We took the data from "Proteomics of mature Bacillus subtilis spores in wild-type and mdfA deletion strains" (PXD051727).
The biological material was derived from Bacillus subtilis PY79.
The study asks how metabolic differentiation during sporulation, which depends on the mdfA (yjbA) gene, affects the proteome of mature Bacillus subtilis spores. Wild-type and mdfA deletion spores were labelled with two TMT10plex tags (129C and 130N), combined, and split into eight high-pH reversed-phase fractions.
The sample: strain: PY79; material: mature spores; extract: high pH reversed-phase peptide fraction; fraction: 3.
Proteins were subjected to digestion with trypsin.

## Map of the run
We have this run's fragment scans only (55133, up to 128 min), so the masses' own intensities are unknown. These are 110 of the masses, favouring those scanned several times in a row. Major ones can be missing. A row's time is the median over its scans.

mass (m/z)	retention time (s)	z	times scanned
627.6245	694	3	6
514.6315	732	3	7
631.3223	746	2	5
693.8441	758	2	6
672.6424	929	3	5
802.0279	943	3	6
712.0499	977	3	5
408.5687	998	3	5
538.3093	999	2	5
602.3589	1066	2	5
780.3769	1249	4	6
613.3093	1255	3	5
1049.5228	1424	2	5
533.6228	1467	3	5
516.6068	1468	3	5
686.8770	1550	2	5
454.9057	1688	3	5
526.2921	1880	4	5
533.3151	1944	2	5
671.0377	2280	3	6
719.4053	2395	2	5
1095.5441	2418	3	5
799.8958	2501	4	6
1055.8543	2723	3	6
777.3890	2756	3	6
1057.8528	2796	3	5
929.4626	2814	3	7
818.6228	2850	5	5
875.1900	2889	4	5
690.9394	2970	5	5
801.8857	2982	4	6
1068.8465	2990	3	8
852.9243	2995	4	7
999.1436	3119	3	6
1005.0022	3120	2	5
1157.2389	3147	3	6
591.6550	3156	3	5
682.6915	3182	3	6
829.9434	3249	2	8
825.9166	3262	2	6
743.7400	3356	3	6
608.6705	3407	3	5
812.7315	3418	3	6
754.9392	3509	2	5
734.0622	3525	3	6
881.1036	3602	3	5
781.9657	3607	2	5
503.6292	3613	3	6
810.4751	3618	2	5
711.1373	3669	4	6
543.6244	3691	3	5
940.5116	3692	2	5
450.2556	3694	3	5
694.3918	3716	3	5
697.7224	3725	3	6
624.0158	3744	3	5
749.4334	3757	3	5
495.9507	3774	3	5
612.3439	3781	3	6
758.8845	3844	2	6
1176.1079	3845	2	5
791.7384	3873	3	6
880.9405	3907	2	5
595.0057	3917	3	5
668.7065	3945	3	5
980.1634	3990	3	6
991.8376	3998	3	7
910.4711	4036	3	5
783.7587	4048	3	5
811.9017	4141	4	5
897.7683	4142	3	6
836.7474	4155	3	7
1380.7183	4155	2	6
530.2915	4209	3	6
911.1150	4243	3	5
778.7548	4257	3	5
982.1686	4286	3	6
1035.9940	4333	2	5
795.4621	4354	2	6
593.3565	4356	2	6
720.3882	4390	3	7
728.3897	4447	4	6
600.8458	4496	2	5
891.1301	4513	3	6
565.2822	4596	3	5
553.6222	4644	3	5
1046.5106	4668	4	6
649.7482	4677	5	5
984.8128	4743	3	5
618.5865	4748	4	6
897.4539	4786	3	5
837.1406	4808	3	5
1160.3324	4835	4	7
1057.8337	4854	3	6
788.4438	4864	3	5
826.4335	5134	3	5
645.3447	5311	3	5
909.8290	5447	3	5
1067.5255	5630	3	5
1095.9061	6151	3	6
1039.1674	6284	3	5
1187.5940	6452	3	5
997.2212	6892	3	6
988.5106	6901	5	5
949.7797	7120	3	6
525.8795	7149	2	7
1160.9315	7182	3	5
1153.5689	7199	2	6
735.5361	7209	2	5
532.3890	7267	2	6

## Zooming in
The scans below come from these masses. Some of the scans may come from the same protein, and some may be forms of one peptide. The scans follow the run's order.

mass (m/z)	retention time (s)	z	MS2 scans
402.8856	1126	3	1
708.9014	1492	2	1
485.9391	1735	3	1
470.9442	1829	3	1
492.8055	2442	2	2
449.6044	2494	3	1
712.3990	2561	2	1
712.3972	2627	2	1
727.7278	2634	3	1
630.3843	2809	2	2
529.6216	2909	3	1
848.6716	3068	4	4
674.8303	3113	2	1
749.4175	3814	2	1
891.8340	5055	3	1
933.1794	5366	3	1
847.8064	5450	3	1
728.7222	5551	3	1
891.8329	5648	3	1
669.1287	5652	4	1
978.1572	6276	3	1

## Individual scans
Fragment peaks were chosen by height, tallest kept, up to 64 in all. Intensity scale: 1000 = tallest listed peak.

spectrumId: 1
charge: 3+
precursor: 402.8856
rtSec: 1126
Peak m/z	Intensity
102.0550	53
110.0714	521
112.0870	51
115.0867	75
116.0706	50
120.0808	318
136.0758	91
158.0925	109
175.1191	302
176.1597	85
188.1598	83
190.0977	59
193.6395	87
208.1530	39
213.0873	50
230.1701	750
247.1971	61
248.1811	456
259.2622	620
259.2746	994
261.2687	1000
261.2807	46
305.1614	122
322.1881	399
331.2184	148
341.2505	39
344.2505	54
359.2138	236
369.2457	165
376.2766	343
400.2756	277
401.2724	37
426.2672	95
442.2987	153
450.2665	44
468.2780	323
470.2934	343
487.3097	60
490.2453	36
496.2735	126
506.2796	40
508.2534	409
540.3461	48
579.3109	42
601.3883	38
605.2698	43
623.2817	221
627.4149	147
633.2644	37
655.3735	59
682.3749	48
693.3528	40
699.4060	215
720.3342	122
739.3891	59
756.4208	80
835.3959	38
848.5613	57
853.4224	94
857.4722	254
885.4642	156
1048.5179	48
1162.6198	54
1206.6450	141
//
Best hit: [TMT6plex]-RTPDGEFR
Estimated confidence: 99%
Other possibilities: n/a
Annotated peaks: 102.0550 [imm E]; 112.0870 [imm R-NH3]; 120.0808 [imm F]; 158.0925 [y1-NH3]; 175.1191 [y1]; 193.6395 [b1++]; 230.1701 [intact tag]; 305.1614 [y2-NH3]; 322.1881 [y2]; 470.2934 [b2-NH3]; 490.2453 [y4-H2O]; 508.2534 [y4]; 605.2698 [y5-H2O]; 623.2817 [y5]; 682.3749 [b4-NH3]; 699.4060 [b4]; 720.3342 [y6]; 739.3891 [b5-NH3]; 756.4208 [b5]; 857.4722 [a6]; 885.4642 [b6]; 1206.6450 [precursor]

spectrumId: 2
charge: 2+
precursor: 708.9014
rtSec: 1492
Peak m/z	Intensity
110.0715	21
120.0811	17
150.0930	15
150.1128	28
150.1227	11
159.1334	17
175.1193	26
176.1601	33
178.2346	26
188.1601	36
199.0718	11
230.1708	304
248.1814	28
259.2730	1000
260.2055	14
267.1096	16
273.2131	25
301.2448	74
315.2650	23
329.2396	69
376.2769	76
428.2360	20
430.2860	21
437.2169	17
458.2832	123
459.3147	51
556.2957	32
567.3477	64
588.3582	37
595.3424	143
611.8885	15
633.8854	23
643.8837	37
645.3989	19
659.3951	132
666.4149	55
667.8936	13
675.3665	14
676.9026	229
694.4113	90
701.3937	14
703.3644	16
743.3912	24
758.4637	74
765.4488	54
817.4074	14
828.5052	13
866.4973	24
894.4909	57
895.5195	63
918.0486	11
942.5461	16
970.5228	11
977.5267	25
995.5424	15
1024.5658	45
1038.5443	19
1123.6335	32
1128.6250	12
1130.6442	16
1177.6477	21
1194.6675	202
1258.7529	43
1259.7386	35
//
Best hit: [TMT6plex]-VEHVAEM[Oxidation]K[TMT6plex]
Estimated confidence: 99%
Other possibilities: n/a
Annotated peaks: 110.0715 [imm H]; 230.1708 [intact tag]; 301.2448 [a1]; 329.2396 [b1]; 376.2769 [y1]; 430.2860 [a2]; 437.2169 [internal EHVA]; 458.2832 [b2]; 459.3147 [y2-CH4SO]; 567.3477 [a3]; 588.3582 [y3-CH4SO]; 595.3424 [b3]; 659.3951 [y4-CH4SO]; 666.4149 [a4]; 676.9026 [precursor-CH4SO++]; 694.4113 [b4]; 758.4637 [y5-CH4SO]; 765.4488 [b5]; 866.4973 [a6]; 894.4909 [b6]; 895.5195 [y6-CH4SO]; 977.5267 [b7-CH4SO]; 1024.5658 [y7-CH4SO]

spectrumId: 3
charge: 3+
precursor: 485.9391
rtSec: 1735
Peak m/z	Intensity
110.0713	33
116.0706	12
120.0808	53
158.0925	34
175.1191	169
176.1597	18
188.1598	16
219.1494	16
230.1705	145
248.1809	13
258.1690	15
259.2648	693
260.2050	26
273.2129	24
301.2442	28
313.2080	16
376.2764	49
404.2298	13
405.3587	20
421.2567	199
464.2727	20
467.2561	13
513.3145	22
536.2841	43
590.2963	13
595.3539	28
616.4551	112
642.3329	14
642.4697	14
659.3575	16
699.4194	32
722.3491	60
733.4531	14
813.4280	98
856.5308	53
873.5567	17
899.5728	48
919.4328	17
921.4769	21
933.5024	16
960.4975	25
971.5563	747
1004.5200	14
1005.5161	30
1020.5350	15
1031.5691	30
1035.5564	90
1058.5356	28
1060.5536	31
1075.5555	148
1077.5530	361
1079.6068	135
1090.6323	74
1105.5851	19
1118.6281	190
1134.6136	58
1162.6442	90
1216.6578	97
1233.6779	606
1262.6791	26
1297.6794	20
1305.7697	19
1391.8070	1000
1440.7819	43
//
Best hit: [TMT6plex]-M[Oxidation]K[TMT6plex]GEDFVR
Estimated confidence: 90%
Other possibilities: n/a
Annotated peaks: 120.0808 [imm F]; 158.0925 [y1-NH3]; 175.1191 [y1]; 230.1705 [intact tag]; 404.2298 [y3-NH3]; 421.2567 [y3]; 536.2841 [y4]; 722.3491 [y6]; 856.5308 [b4-CH4SO]; 971.5563 [b5-CH4SO]; 1035.5564 [b5]; 1079.6068 [y7]; 1118.6281 [b6-CH4SO]

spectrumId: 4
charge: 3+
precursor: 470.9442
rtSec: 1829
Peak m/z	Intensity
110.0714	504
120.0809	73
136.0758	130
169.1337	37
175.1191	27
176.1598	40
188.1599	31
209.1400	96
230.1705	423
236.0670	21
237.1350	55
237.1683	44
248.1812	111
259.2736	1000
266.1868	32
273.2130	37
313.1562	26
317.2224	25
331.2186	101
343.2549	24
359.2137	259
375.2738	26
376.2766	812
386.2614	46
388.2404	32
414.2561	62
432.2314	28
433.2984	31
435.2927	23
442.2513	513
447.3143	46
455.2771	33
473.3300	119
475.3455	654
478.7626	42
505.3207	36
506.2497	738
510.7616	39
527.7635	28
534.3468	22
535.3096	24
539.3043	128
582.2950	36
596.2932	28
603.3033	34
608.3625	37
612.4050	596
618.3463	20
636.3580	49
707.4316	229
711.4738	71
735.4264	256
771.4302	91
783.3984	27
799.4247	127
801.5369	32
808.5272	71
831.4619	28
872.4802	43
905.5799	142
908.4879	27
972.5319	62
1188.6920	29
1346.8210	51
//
Best hit: [TMT6plex]-EM[Oxidation]PPVHVK[TMT6plex]
Estimated confidence: 99%
Other possibilities: n/a
Annotated peaks: 110.0714 [imm H]; 209.1400 [internal VH-CO]; 230.1705 [intact tag]; 237.1350 [internal VH]; 331.2186 [a1]; 359.2137 [b1]; 376.2766 [y1]; 442.2513 [b2-CH4SO]; 475.3455 [y2]; 506.2497 [b2]; 539.3043 [b3-CH4SO]; 603.3033 [b3]; 612.4050 [y3]; 636.3580 [b4-CH4SO]; 711.4738 [y4]; 735.4264 [b5-CH4SO]; 771.4302 [a5]; 799.4247 [b5]; 808.5272 [y5]; 872.4802 [b6-CH4SO]; 905.5799 [y6]

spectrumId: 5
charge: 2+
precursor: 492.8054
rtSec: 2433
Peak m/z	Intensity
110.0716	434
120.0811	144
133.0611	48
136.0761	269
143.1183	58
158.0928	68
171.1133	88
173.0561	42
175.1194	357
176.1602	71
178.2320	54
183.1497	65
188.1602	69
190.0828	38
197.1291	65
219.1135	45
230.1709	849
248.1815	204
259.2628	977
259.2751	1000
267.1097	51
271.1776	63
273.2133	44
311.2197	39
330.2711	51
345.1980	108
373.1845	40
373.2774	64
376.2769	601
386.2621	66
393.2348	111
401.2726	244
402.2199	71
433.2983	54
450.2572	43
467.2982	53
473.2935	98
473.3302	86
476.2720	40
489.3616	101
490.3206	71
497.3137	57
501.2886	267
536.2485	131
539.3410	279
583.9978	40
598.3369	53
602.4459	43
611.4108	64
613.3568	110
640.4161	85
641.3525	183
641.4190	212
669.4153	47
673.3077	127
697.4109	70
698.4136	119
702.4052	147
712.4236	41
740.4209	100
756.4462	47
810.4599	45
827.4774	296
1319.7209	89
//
Best hit: [TMT6plex]-N[Deamidated]GVPVLR
Estimated confidence: 80%
Other possibilities: anything else 20%
Annotated peaks: 158.0928 [y1-NH3]; 175.1194 [y1]; 230.1709 [intact tag]; 271.1776 [y2-NH3]; 345.1980 [b1]; 402.2199 [b2]; 467.2982 [y4-NH3]; 473.2935 [a3]; 501.2886 [b3]; 598.3369 [b4]; 640.4161 [y6]; 669.4153 [a5]; 697.4109 [b5]

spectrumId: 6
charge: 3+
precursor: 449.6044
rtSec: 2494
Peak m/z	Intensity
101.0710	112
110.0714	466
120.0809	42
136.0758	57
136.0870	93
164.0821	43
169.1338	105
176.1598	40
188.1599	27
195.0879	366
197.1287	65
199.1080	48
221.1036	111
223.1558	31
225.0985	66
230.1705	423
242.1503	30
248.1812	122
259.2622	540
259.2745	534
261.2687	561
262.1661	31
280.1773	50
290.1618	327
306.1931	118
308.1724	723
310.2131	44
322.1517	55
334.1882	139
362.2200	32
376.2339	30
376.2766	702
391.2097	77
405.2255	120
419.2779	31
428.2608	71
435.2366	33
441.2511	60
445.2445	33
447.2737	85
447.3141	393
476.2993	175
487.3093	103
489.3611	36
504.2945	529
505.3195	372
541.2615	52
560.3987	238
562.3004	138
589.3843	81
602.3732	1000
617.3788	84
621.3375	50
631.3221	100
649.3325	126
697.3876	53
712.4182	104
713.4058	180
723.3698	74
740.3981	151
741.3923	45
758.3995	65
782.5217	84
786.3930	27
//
Best hit: HGIPVLQPEK[TMT6plex]
Estimated confidence: 99%
Other possibilities: n/a
Annotated peaks: 101.0710 [imm Q]; 110.0714 [imm H]; 169.1338 [internal PV-CO]; 195.0879 [b2]; 197.1287 [internal PV]; 230.1705 [intact tag]; 242.1503 [internal LQ]; 280.1773 [a3]; 290.1618 [b3-H2O]; 308.1724 [b3]; 310.2131 [internal IPV]; 376.2766 [y1]; 405.2255 [b4]; 476.2993 [a5]; 487.3093 [y2-H2O]; 504.2945 [b5]; 505.3195 [y2]; 589.3843 [a6]; 602.3732 [y3]; 617.3788 [b6]; 712.4182 [y4-H2O]; 713.4058 [y4-NH3]

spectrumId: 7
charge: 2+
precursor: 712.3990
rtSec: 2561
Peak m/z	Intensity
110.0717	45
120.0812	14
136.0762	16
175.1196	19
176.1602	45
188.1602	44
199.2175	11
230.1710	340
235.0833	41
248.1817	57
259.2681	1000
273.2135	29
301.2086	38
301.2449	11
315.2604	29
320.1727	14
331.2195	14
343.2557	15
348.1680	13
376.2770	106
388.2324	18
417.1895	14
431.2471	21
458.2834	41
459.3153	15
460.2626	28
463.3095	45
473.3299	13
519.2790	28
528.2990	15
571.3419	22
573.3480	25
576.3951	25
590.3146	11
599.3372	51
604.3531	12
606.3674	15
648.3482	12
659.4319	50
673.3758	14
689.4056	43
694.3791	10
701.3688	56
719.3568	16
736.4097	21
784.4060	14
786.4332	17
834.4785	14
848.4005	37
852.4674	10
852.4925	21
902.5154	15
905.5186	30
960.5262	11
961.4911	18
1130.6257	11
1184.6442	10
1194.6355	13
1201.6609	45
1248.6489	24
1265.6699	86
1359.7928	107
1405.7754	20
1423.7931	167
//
Best hit: [TMT6plex]-LDAGDM[Oxidation]ISK[TMT6plex]
Estimated confidence: 90%
Other possibilities: n/a
Annotated peaks: 230.1710 [intact tag]; 315.2604 [a1]; 343.2557 [b1]; 376.2770 [y1]; 458.2834 [b2]; 463.3095 [y2]; 576.3951 [y3]; 659.4319 [y4-CH4SO]; 673.3758 [a5]; 701.3688 [b5]; 784.4060 [b6-CH4SO]; 848.4005 [b6]; 902.5154 [y7-CH4SO]; 961.4911 [b7]; 1423.7931 [precursor]
Likely interfering peptide: [TMT6plex]-TELYPESK[TMT6plex] [z=2] - 460.2626 [b2]; 573.3480 [b3]; 689.4056 [y4]; 736.4097 [b4]; 852.4674 [y5]

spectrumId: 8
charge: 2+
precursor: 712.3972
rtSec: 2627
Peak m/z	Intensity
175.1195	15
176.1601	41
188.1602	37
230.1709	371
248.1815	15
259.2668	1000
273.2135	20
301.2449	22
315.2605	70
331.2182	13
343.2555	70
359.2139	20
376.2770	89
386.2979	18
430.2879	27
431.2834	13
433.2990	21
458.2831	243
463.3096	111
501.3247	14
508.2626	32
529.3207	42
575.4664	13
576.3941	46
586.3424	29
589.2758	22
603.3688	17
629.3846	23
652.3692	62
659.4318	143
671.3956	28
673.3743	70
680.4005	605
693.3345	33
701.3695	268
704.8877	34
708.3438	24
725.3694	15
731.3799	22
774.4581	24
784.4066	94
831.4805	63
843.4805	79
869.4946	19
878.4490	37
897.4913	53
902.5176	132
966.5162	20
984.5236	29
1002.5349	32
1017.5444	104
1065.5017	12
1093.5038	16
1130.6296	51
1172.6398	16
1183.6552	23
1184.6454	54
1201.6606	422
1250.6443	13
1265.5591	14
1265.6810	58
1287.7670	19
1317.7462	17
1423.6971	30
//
The same precursor as scan 7. Shared peaks include scan 7's b1, b2, b5, y1, y2 and y3.
Best hit: [TMT6plex]-LDAGDM[Oxidation]ISK[TMT6plex]
Estimated confidence: 99%
Other possibilities: n/a
Annotated peaks: 230.1709 [intact tag]; 315.2605 [a1]; 343.2555 [b1]; 376.2770 [y1]; 430.2879 [a2]; 458.2831 [b2]; 463.3096 [y2]; 501.3247 [a3]; 529.3207 [b3]; 576.3941 [y3]; 586.3424 [b4]; 659.4318 [y4-CH4SO]; 673.3743 [a5]; 680.4005 [precursor-CH4SO++]; 701.3695 [b5]; 774.4581 [y5-CH4SO]; 784.4066 [b6-CH4SO]; 831.4805 [y6-CH4SO]; 878.4490 [y6-NH3]; 897.4913 [b7-CH4SO]; 902.5176 [y7-CH4SO]; 966.5162 [y7]; 984.5236 [b8-CH4SO]; 1017.5444 [y8-CH4SO]

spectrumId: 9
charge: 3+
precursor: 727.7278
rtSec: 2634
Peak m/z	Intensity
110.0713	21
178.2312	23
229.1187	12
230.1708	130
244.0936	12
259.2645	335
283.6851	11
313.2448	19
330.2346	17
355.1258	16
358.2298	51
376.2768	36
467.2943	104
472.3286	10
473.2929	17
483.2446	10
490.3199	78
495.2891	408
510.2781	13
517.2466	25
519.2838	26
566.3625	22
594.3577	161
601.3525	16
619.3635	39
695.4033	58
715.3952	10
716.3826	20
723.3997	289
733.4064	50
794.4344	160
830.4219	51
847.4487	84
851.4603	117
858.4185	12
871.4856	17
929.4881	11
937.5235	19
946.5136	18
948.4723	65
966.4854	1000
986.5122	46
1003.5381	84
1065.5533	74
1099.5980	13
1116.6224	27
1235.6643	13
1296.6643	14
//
Best hit: [TMT6plex]-GAHVEAGDVLGVNNEK[TMT6plex]N
Estimated confidence: 99%
Other possibilities: n/a
Annotated peaks: 110.0713 [imm H]; 229.1187 [internal VE]; 230.1708 [intact tag]; 244.0936 [internal NE]; 330.2346 [a2]; 358.2298 [b2]; 467.2943 [a3]; 473.2929 [y2-NH3]; 490.3199 [y2]; 495.2891 [b3]; 566.3625 [a4]; 594.3577 [b4]; 601.3525 [y3-H2O]; 619.3635 [y3]; 695.4033 [a5]; 715.3952 [y4-H2O]; 716.3826 [y4-NH3]; 723.3997 [b5]; 733.4064 [y4]; 794.4344 [b6]; 830.4219 [y5-NH3]; 847.4487 [y5]; 851.4603 [b7]; 929.4881 [y6-NH3]; 946.5136 [y6]; 948.4723 [b8-H2O]; 966.4854 [b8]; 986.5122 [y7-NH3]; 1003.5381 [y7]; 1065.5533 [b9]; 1099.5980 [y8-NH3]; 1116.6224 [y8]; 1235.6643 [b11]

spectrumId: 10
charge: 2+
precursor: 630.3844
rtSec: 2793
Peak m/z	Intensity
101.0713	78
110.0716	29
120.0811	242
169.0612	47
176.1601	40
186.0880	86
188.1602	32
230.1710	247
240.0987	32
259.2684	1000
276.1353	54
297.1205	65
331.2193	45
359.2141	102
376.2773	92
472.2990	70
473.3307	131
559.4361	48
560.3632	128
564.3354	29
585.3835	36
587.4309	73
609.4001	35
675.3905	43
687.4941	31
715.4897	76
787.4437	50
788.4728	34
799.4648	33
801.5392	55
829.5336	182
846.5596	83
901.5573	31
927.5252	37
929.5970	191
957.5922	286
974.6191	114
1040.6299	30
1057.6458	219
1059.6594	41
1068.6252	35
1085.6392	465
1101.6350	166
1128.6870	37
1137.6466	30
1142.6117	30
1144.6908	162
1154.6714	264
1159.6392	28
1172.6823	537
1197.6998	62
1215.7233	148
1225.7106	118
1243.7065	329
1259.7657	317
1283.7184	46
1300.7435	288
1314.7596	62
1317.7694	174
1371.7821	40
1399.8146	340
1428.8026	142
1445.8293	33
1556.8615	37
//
Best hit: [TMT6plex]-ELLDSPK[TMT6plex]
Estimated confidence: 90%
Other possibilities: n/a
Annotated peaks: 230.1710 [intact tag]; 331.2193 [a1]; 359.2141 [b1]; 376.2773 [y1]; 472.2990 [b2]; 473.3307 [y2]; 560.3632 [y3]; 585.3835 [b3]; 675.3905 [y4]; 787.4437 [b5]; 788.4728 [y5]; 901.5573 [y6]; 1259.7657 [precursor]

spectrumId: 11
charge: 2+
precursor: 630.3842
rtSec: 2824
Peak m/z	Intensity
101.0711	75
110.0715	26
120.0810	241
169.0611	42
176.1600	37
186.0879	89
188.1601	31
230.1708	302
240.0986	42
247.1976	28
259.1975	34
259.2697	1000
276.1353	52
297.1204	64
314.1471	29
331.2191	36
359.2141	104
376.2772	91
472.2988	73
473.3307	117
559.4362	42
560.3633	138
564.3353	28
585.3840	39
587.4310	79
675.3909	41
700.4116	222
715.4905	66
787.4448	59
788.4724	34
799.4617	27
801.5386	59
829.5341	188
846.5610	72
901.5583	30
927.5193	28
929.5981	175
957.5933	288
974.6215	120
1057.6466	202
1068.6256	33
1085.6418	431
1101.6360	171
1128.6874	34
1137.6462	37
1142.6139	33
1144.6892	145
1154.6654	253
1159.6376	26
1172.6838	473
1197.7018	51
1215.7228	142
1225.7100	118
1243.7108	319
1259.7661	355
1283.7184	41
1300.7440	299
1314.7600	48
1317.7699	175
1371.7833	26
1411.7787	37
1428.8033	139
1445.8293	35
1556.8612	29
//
Same precursor as scan 10. Recurring here: that scan's b3, b5, y1, y2, y3, y4, y5 and y6.
Best hit: [TMT6plex]-ELLDSPK[TMT6plex]
Estimated confidence: 90%
Other possibilities: n/a
Annotated peaks: 230.1708 [intact tag]; 331.2191 [a1]; 359.2141 [b1]; 376.2772 [y1]; 472.2988 [b2]; 473.3307 [y2]; 560.3633 [y3]; 585.3840 [b3]; 675.3909 [y4]; 700.4116 [b4]; 787.4448 [b5]; 788.4724 [y5]; 901.5583 [y6]; 1259.7661 [precursor]

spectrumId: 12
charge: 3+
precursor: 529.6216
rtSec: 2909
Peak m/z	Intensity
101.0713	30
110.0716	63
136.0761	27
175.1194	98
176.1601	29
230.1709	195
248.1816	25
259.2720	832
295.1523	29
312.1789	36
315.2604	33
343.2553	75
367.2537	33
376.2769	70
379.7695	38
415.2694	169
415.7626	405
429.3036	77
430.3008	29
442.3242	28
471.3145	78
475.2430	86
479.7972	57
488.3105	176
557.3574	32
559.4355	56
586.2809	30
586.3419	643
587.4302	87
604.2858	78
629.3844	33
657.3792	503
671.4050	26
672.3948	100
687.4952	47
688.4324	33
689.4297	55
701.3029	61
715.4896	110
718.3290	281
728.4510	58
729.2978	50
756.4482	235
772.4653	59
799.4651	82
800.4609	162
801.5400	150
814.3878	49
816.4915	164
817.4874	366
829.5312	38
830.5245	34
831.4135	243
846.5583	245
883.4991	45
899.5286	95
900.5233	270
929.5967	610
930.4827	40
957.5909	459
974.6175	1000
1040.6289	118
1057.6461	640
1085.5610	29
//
Best hit: [TMT6plex]-IQDAVLNEYHR
Estimated confidence: 99%
Other possibilities: n/a
Annotated peaks: 101.0713 [imm Q]; 110.0716 [imm H]; 136.0761 [imm Y]; 175.1194 [y1]; 230.1709 [intact tag]; 295.1523 [y2-NH3]; 312.1789 [y2]; 315.2604 [a1]; 343.2553 [b1]; 471.3145 [b2]; 475.2430 [y3]; 586.2809 [y4-H2O]; 586.3419 [b3]; 604.2858 [y4]; 629.3844 [a4]; 657.3792 [b4]; 701.3029 [y5-NH3]; 718.3290 [y5]; 728.4510 [a5]; 756.4482 [b5]; 814.3878 [y6-NH3]; 831.4135 [y6]; 930.4827 [y7]

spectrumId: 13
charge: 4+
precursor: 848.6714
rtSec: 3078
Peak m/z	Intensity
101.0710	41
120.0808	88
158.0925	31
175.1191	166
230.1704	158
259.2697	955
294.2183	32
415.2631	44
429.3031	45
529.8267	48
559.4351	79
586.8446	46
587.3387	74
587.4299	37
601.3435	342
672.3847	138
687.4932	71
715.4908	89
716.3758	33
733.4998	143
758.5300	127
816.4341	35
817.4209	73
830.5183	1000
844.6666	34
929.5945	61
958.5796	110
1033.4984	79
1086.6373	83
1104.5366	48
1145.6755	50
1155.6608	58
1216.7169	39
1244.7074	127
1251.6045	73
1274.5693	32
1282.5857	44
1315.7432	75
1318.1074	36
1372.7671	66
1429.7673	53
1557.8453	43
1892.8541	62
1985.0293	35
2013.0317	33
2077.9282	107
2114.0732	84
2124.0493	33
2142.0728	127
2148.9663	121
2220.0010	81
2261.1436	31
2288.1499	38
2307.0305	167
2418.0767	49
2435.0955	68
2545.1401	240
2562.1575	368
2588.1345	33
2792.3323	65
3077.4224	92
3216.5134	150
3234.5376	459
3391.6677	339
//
Best hit: none found

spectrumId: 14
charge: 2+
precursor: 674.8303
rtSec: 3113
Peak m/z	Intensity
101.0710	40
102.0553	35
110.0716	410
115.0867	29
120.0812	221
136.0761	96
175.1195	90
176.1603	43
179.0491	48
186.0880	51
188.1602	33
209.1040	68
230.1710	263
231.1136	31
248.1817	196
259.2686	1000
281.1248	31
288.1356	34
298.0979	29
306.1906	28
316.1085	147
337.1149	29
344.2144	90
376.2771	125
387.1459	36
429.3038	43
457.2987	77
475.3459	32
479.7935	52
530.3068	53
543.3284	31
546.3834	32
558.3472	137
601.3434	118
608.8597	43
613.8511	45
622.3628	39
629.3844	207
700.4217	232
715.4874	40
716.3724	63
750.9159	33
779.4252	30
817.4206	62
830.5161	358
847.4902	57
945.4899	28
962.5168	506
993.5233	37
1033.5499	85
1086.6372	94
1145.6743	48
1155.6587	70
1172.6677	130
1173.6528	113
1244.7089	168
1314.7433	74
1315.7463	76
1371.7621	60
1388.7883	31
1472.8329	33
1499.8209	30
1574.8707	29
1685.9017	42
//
Best hit: [TMT6plex]-NLTAAFDAHC[Carbamidomethyl]
Estimated confidence: 99%
Other possibilities: n/a
Annotated peaks: 110.0716 [imm H]; 120.0812 [imm F]; 179.0491 [y1]; 230.1710 [intact tag]; 298.0979 [y2-H2O]; 316.1085 [y2]; 344.2144 [b1]; 387.1459 [y3]; 429.3038 [a2]; 457.2987 [b2]; 558.3472 [b3]; 629.3844 [b4]; 700.4217 [b5]; 847.4902 [b6]; 945.4899 [b7-NH3]; 962.5168 [b7]; 1033.5499 [b8]

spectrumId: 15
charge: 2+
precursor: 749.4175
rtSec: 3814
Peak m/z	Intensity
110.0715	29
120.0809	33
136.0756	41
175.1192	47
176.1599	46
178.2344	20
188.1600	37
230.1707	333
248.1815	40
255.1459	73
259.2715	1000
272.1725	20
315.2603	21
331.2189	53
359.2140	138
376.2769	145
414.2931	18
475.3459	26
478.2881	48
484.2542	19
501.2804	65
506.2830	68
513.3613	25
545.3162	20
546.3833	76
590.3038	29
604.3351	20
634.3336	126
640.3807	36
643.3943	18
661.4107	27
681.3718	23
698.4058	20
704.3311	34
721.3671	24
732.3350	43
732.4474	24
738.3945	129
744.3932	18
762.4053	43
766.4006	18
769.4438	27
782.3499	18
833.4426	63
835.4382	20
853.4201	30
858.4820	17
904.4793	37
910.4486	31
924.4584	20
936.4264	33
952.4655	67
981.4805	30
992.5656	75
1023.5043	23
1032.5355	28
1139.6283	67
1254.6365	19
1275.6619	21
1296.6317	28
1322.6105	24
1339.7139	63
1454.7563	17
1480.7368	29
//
Best hit: [TMT6plex]-EFPYADAVK[TMT6plex]
Estimated confidence: 90%
Other possibilities: n/a
Annotated peaks: 120.0809 [imm F]; 136.0756 [imm Y]; 230.1707 [intact tag]; 331.2189 [a1]; 359.2140 [b1]; 376.2769 [y1]; 475.3459 [y2]; 478.2881 [a2]; 506.2830 [b2]; 546.3833 [y3]; 643.3943 [y4-H2O]; 661.4107 [y4]; 732.4474 [y5]; 766.4006 [b4]; 952.4655 [b6]; 992.5656 [y7]; 1023.5043 [b7]; 1139.6283 [y8]

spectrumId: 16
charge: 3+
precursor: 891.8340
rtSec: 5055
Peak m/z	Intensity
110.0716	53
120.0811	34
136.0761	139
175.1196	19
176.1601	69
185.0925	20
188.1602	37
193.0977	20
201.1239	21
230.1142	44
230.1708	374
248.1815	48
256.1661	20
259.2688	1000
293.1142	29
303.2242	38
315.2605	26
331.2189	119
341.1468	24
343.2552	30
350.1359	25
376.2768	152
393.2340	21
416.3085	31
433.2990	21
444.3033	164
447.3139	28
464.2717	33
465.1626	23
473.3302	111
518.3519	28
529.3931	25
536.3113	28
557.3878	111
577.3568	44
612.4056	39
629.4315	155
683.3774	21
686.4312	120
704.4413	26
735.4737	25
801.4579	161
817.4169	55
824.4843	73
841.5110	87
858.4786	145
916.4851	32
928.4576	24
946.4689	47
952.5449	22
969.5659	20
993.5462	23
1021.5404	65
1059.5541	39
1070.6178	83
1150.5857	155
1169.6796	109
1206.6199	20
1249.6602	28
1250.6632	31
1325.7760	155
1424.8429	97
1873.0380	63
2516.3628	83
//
Best hit: [TMT6plex]-TLIEDGYEVVGVVTQPDRPK[TMT6plex]
Estimated confidence: 99%
Other possibilities: n/a
Annotated peaks: 136.0761 [imm Y]; 201.1239 [internal VT]; 230.1142 [internal TQ]; 230.1708 [intact tag]; 256.1661 [internal VVG]; 293.1142 [internal YE]; 303.2242 [a1]; 331.2189 [b1]; 341.1468 [internal QPD]; 350.1359 [internal GYE]; 376.2768 [y1]; 416.3085 [a2]; 444.3033 [b2]; 465.1626 [internal EDGY]; 473.3302 [y2]; 529.3931 [a3]; 557.3878 [b3]; 612.4056 [y3-NH3]; 629.4315 [y3]; 686.4312 [b4]; 801.4579 [b5]; 824.4843 [y5-NH3]; 841.5110 [y5]; 858.4786 [b6]; 952.5449 [y6-NH3]; 969.5659 [y6]; 993.5462 [a7]; 1021.5404 [b7]; 1070.6178 [y7]; 1150.5857 [b8]; 1169.6796 [y8]; 1249.6602 [b9]; 1250.6632 [b9 isotope]; 1325.7760 [y10]; 1424.8429 [y11]; 1873.0380 [y15]

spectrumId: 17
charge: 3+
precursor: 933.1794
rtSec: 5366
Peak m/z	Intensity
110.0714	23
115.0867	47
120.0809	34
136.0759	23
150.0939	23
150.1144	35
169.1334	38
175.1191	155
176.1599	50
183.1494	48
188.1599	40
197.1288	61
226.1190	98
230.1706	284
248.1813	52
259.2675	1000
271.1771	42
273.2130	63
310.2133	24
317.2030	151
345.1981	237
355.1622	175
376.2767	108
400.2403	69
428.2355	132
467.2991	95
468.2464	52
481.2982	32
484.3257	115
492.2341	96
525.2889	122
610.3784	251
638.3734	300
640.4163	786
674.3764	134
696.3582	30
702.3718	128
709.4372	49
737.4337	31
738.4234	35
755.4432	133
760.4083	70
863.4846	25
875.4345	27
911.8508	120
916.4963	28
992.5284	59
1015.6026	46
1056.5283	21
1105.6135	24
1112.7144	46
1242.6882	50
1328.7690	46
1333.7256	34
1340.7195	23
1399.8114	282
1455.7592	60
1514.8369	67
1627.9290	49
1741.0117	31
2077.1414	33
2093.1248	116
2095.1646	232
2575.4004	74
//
Best hit: [TMT6plex]-DM[Oxidation]PIPQELIDASEK[TMT6plex]N[Deamidated]GVPVLR via the M+1 peak
Estimated confidence: 90%
Other possibilities: n/a
Annotated peaks: 175.1191 [y1]; 230.1706 [intact tag]; 271.1771 [y2-NH3]; 310.2133 [internal PVL]; 317.2030 [a1]; 345.1981 [b1]; 355.1622 [internal PQE]; 428.2355 [b2-CH4SO]; 467.2991 [y4-NH3]; 468.2464 [internal IPQE]; 484.3257 [y4]; 492.2341 [b2]; 525.2889 [b3-CH4SO]; 638.3734 [b4-CH4SO]; 640.4163 [y6]; 674.3764 [a4]; 696.3582 [internal PQELID]; 702.3718 [b4]; 738.4234 [y7-NH3]; 755.4432 [y7]; 863.4846 [b6-CH4SO]; 992.5284 [b7-CH4SO]; 1056.5283 [b7]; 1105.6135 [b8-CH4SO]; 1328.7690 [y10]; 1333.7256 [b10-CH4SO]; 1399.8114 [y11]; 1514.8369 [y12]; 1627.9290 [y13]; 1741.0117 [y14]; 2077.1414 [y17-H2O]; 2093.1248 [b15-CH4SO]; 2095.1646 [y17]

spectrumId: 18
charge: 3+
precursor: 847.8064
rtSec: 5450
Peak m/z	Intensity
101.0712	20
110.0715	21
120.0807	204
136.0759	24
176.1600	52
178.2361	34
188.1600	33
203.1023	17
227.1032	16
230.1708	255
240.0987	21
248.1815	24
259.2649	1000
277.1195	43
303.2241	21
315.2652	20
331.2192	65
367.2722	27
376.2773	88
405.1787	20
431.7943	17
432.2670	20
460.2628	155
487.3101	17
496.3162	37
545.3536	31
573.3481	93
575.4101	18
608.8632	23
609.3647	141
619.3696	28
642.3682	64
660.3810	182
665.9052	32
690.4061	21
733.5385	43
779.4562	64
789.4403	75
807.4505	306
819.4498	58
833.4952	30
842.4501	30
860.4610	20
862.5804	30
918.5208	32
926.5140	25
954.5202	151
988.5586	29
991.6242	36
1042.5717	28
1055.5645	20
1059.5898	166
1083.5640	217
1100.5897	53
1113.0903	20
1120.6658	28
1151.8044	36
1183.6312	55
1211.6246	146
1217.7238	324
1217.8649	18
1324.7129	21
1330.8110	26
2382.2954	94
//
Best hit: [TMT6plex]-TELSFFEQLPEEEK[TMT6plex]K[TMT6plex]
Estimated confidence: 99%
Other possibilities: n/a
Annotated peaks: 101.0712 [imm Q]; 120.0807 [imm F]; 227.1032 [internal PE]; 230.1708 [intact tag]; 277.1195 [internal FE]; 303.2241 [a1]; 331.2192 [b1]; 367.2722 [y2++]; 376.2773 [y1]; 405.1787 [internal FEQ]; 431.7943 [y3++]; 432.2670 [a2]; 460.2628 [b2]; 487.3101 [y4-H2O++]; 496.3162 [y4++]; 545.3536 [a3]; 573.3481 [b3]; 609.3647 [y6++]; 642.3682 [b4-H2O]; 660.3810 [b4]; 665.9052 [y7++]; 733.5385 [y2]; 779.4562 [a5]; 789.4403 [b5-H2O]; 807.4505 [b5]; 842.4501 [internal PEEEK[TMT6plex]]; 862.5804 [y3]; 954.5202 [b6]; 991.6242 [y4]; 1055.5645 [a7]; 1083.5640 [b7]; 1120.6658 [y5]; 1183.6312 [a8]; 1211.6246 [b8]; 1217.7238 [y6]; 1324.7129 [b9]; 1330.8110 [y7]

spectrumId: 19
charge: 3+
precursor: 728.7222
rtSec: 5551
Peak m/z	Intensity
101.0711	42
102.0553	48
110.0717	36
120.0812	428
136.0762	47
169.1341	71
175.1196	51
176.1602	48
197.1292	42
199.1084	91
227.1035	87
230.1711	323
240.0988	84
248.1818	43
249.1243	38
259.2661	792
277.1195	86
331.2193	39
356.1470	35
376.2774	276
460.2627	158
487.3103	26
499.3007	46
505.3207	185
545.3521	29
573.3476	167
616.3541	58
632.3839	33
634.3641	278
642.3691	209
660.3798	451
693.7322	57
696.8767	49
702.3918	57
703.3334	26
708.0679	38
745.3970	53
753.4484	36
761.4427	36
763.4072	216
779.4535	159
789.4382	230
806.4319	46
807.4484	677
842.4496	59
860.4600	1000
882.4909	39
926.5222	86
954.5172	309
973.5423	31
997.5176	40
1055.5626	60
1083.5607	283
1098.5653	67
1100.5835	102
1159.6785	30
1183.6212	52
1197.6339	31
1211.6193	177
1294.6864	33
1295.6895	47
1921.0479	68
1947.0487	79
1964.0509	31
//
Compared with scan 18, this peptide measures about 357.25 Da lighter. Recurring here: that scan's b2, b3, b4, b5, b6, b7, b8 and y1. Shifted by that mass: scan 18's y3 to 505.3207 (y2 here), y4 to 634.3641 (y3 here), y5 to 763.4072 (y4 here), y6 to 860.4600 (y5 here), y7 to 973.5423 (y6 here).
Best hit: [TMT6plex]-TELSFFEQLPEEEK[TMT6plex]
Estimated confidence: 99%
Other possibilities: n/a
Annotated peaks: 101.0711 [imm Q]; 102.0553 [imm E]; 120.0812 [imm F]; 199.1084 [internal PE-CO]; 227.1035 [internal PE]; 230.1711 [intact tag]; 249.1243 [internal FE-CO]; 277.1195 [internal FE]; 331.2193 [b1]; 356.1470 [internal PEE]; 376.2774 [y1]; 460.2627 [b2]; 487.3103 [y2-H2O]; 505.3207 [y2]; 545.3521 [a3]; 573.3476 [b3]; 616.3541 [y3-H2O]; 632.3839 [a4]; 634.3641 [y3]; 642.3691 [b4-H2O]; 660.3798 [b4]; 745.3970 [y4-H2O]; 763.4072 [y4]; 779.4535 [a5]; 789.4382 [b5-H2O]; 807.4484 [b5]; 842.4496 [y5-H2O]; 860.4600 [y5]; 926.5222 [a6]; 954.5172 [b6]; 973.5423 [y6]; 1055.5626 [a7]; 1083.5607 [b7]; 1183.6212 [a8]; 1211.6193 [b8]

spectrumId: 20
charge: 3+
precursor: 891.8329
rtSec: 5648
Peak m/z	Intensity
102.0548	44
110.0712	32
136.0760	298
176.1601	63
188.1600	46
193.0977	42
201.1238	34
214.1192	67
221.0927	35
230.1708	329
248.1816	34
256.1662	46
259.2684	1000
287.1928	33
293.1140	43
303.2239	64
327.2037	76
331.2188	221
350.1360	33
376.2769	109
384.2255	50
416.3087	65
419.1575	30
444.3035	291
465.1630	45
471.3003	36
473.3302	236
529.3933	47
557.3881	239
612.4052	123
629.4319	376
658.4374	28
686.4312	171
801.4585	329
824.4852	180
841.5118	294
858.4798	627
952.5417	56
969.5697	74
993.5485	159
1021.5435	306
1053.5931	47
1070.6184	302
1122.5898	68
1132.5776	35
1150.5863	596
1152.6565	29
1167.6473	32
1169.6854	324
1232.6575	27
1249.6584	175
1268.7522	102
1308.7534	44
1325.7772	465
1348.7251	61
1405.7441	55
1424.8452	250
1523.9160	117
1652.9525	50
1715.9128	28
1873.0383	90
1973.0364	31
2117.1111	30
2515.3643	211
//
Same precursor as scan 16, but 10 min later. Shared peaks include that scan's y3, y5, y6, y7, y8, y10, y11 and y15.
Best hit: [TMT6plex]-TLIEDGYEVVGVVTQPDRPK[TMT6plex]
Estimated confidence: 99%
Other possibilities: n/a
Annotated peaks: 102.0548 [imm E]; 136.0760 [imm Y]; 193.0977 [internal GY-CO]; 201.1238 [internal VT]; 221.0927 [internal GY]; 230.1708 [intact tag]; 256.1662 [internal VVG]; 293.1140 [internal YE]; 303.2239 [a1]; 331.2188 [b1]; 350.1360 [internal GYE]; 376.2769 [y1]; 416.3087 [a2]; 444.3035 [b2]; 465.1630 [internal EDGY]; 473.3302 [y2]; 529.3933 [a3]; 557.3881 [b3]; 612.4052 [y3-NH3]; 629.4319 [y3]; 658.4374 [a4]; 686.4312 [b4]; 801.4585 [b5]; 824.4852 [y5-NH3]; 841.5118 [y5]; 858.4798 [b6]; 952.5417 [y6-NH3]; 969.5697 [y6]; 993.5485 [a7]; 1021.5435 [b7]; 1053.5931 [y7-NH3]; 1070.6184 [y7]; 1122.5898 [a8]; 1132.5776 [b8-H2O]; 1150.5863 [b8]; 1152.6565 [y8-NH3]; 1169.6854 [y8]; 1249.6584 [b9]; 1268.7522 [y9]; 1308.7534 [y10-NH3]; 1325.7772 [y10]; 1348.7251 [b10]; 1405.7441 [b11]; 1424.8452 [y11]; 1523.9160 [y12]; 1652.9525 [y13]; 1873.0383 [y15]; 2117.1111 [y17]

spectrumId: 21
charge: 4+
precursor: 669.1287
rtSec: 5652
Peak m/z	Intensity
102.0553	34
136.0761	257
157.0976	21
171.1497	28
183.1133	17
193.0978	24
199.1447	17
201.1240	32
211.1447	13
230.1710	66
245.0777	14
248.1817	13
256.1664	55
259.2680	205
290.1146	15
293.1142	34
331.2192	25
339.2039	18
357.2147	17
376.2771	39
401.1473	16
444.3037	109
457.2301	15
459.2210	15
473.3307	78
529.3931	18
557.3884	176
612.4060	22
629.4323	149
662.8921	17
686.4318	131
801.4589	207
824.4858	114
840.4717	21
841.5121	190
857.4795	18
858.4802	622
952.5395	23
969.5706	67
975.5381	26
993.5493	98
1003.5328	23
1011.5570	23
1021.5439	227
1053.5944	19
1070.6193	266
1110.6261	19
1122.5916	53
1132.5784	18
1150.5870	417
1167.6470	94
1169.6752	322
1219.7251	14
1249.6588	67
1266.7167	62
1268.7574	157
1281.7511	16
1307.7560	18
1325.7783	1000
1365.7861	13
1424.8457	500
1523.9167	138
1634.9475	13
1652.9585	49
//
Same neutral mass as scan 16, at another charge, but 10 min later. Recurring here: scan 16's y1, y2, y3, y5, y6, y7, y10 and y11.
Best hit: [TMT6plex]-TLIEDGYEVVGVVTQPDRPK[TMT6plex]
Estimated confidence: 99%
Other possibilities: n/a
Annotated peaks: 102.0553 [imm E]; 136.0761 [imm Y]; 157.0976 [internal VG]; 171.1497 [internal VV-CO]; 183.1133 [internal VT-H2O]; 199.1447 [internal VV]; 201.1240 [internal VT]; 230.1710 [intact tag]; 245.0777 [internal ED]; 256.1664 [internal VVG]; 293.1142 [internal YE]; 331.2192 [b1]; 357.2147 [internal GVVT]; 376.2771 [y1]; 444.3037 [b2]; 473.3307 [y2]; 529.3931 [a3]; 557.3884 [b3]; 612.4060 [y3-NH3]; 629.4323 [y3]; 686.4318 [b4]; 801.4589 [b5]; 824.4858 [y5-NH3]; 840.4717 [b6-H2O]; 841.5121 [y5]; 858.4802 [b6]; 952.5395 [y6-NH3]; 969.5706 [y6]; 993.5493 [a7]; 1003.5328 [b7-H2O]; 1021.5439 [b7]; 1053.5944 [y7-NH3]; 1070.6193 [y7]; 1122.5916 [a8]; 1132.5784 [b8-H2O]; 1150.5870 [b8]; 1249.6588 [b9]; 1268.7574 [y9]; 1325.7783 [y10]; 1424.8457 [y11]; 1523.9167 [y12]; 1634.9475 [y13-H2O]; 1652.9585 [y13]

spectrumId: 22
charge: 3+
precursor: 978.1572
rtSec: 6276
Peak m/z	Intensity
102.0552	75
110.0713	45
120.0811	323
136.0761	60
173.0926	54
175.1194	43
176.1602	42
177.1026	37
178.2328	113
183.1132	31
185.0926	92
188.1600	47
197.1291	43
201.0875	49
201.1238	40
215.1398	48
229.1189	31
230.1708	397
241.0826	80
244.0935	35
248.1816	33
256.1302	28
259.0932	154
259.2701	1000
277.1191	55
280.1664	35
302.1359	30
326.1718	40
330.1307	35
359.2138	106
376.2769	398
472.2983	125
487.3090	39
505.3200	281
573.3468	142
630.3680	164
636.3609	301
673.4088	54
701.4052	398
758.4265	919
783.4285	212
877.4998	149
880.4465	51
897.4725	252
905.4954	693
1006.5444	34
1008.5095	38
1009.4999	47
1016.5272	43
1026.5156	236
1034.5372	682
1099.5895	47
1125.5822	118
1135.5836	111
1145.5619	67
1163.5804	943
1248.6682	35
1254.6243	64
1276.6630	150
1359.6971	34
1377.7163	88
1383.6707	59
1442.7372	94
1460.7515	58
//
Best hit: [TMT6plex]-ELTGAGFEELTTAEEVENFMEK[TMT6plex]
Estimated confidence: 99%
Other possibilities: n/a
Annotated peaks: 102.0552 [imm E]; 120.0811 [imm F]; 173.0926 [internal TA]; 197.1291 [internal LT-H2O]; 201.0875 [internal AE]; 201.1238 [internal EV-CO]; 215.1398 [internal LT]; 229.1189 [internal EV]; 230.1708 [intact tag]; 241.0826 [internal EE-H2O]; 244.0935 [internal EN]; 259.0932 [internal EE]; 277.1191 [internal FE]; 302.1359 [internal TAE]; 330.1307 [internal AEE]; 359.2138 [b1]; 376.2769 [y1]; 472.2983 [b2]; 487.3090 [y2-H2O]; 505.3200 [y2]; 573.3468 [b3]; 630.3680 [b4]; 636.3609 [y3]; 673.4088 [a5]; 701.4052 [b5]; 758.4265 [b6]; 783.4285 [y4]; 877.4998 [a7]; 880.4465 [y5-NH3]; 897.4725 [y5]; 905.4954 [b7]; 1006.5444 [a8]; 1008.5095 [y6-H2O]; 1016.5272 [b8-H2O]; 1026.5156 [y6]; 1034.5372 [b8]; 1125.5822 [y7]; 1135.5836 [a9]; 1145.5619 [b9-H2O]; 1163.5804 [b9]; 1248.6682 [a10]; 1254.6243 [y8]; 1276.6630 [b10]; 1359.6971 [b11-H2O]; 1377.7163 [b11]; 1383.6707 [y9]; 1460.7515 [b12-H2O]

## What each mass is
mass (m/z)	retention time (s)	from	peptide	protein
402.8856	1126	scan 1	[TMT6plex]-RTPDGEFR	spoVG
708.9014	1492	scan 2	[TMT6plex]-VEHVAEM[Oxidation]K[TMT6plex]	thrB
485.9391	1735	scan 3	[TMT6plex]-M[Oxidation]K[TMT6plex]GEDFVR	fmt
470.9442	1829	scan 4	[TMT6plex]-EM[Oxidation]PPVHVK[TMT6plex]	thrB
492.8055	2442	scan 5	[TMT6plex]-N[Deamidated]GVPVLR (uncertain)	hprK, if the peptide is right
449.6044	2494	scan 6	HGIPVLQPEK[TMT6plex]	fmt
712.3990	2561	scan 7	[TMT6plex]-LDAGDM[Oxidation]ISK[TMT6plex]	fmt
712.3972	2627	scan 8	[TMT6plex]-LDAGDM[Oxidation]ISK[TMT6plex]	fmt
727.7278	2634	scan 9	[TMT6plex]-GAHVEAGDVLGVNNEK[TMT6plex]N	fmt
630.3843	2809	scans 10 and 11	[TMT6plex]-ELLDSPK[TMT6plex]	fmt
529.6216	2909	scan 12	[TMT6plex]-IQDAVLNEYHR	spoVG
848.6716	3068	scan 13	no label	-
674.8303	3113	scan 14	[TMT6plex]-NLTAAFDAHC[Carbamidomethyl]	brxA
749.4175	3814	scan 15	[TMT6plex]-EFPYADAVK[TMT6plex]	thrB
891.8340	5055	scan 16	[TMT6plex]-TLIEDGYEVVGVVTQPDRPK[TMT6plex]	fmt
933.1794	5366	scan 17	[TMT6plex]-DM[Oxidation]PIPQELIDASEK[TMT6plex]N[Deamidated]GVPVLR via the M+1 peak	hprK
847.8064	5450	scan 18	[TMT6plex]-TELSFFEQLPEEEK[TMT6plex]K[TMT6plex]	hprK
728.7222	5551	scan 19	[TMT6plex]-TELSFFEQLPEEEK[TMT6plex]	hprK
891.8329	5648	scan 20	[TMT6plex]-TLIEDGYEVVGVVTQPDRPK[TMT6plex]	fmt
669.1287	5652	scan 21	[TMT6plex]-TLIEDGYEVVGVVTQPDRPK[TMT6plex]	fmt
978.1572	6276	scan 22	[TMT6plex]-ELTGAGFEELTTAEEVENFMEK[TMT6plex]	brxA

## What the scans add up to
- Scans 1 and 12: 2 peptides of Putative septation protein SpoVG (spoVG, P28015). These scans cover residues 51-58 and 72-82 of its 97 residues.
- Scans 2, 4 and 15: 3 peptides of Homoserine kinase (thrB, P04948). These scans cover residues 78-85, 188-196 and 240-247 of its 309 residues.
- Scans 3, 6, 7, 8, 9, 10, 11, 16, 20 and 21: 6 peptides of Methionyl-tRNA formyltransferase (fmt, P94463). These scans cover residues 19-38, 56-65, 95-101, 143-151 and 293-317 of its 317 residues.
- Scans 14 and 22: 2 peptides of Bacilliredoxin BrxA (brxA, P54170). These scans cover residues 19-40 and 135-144 of its 144 residues.
- Scans 17, 18 and 19: 3 peptides of HPr kinase/phosphorylase (hprK, O34483). These scans cover residues 58-72 and 91-111 of its 310 residues. Scan 5 may belong here too.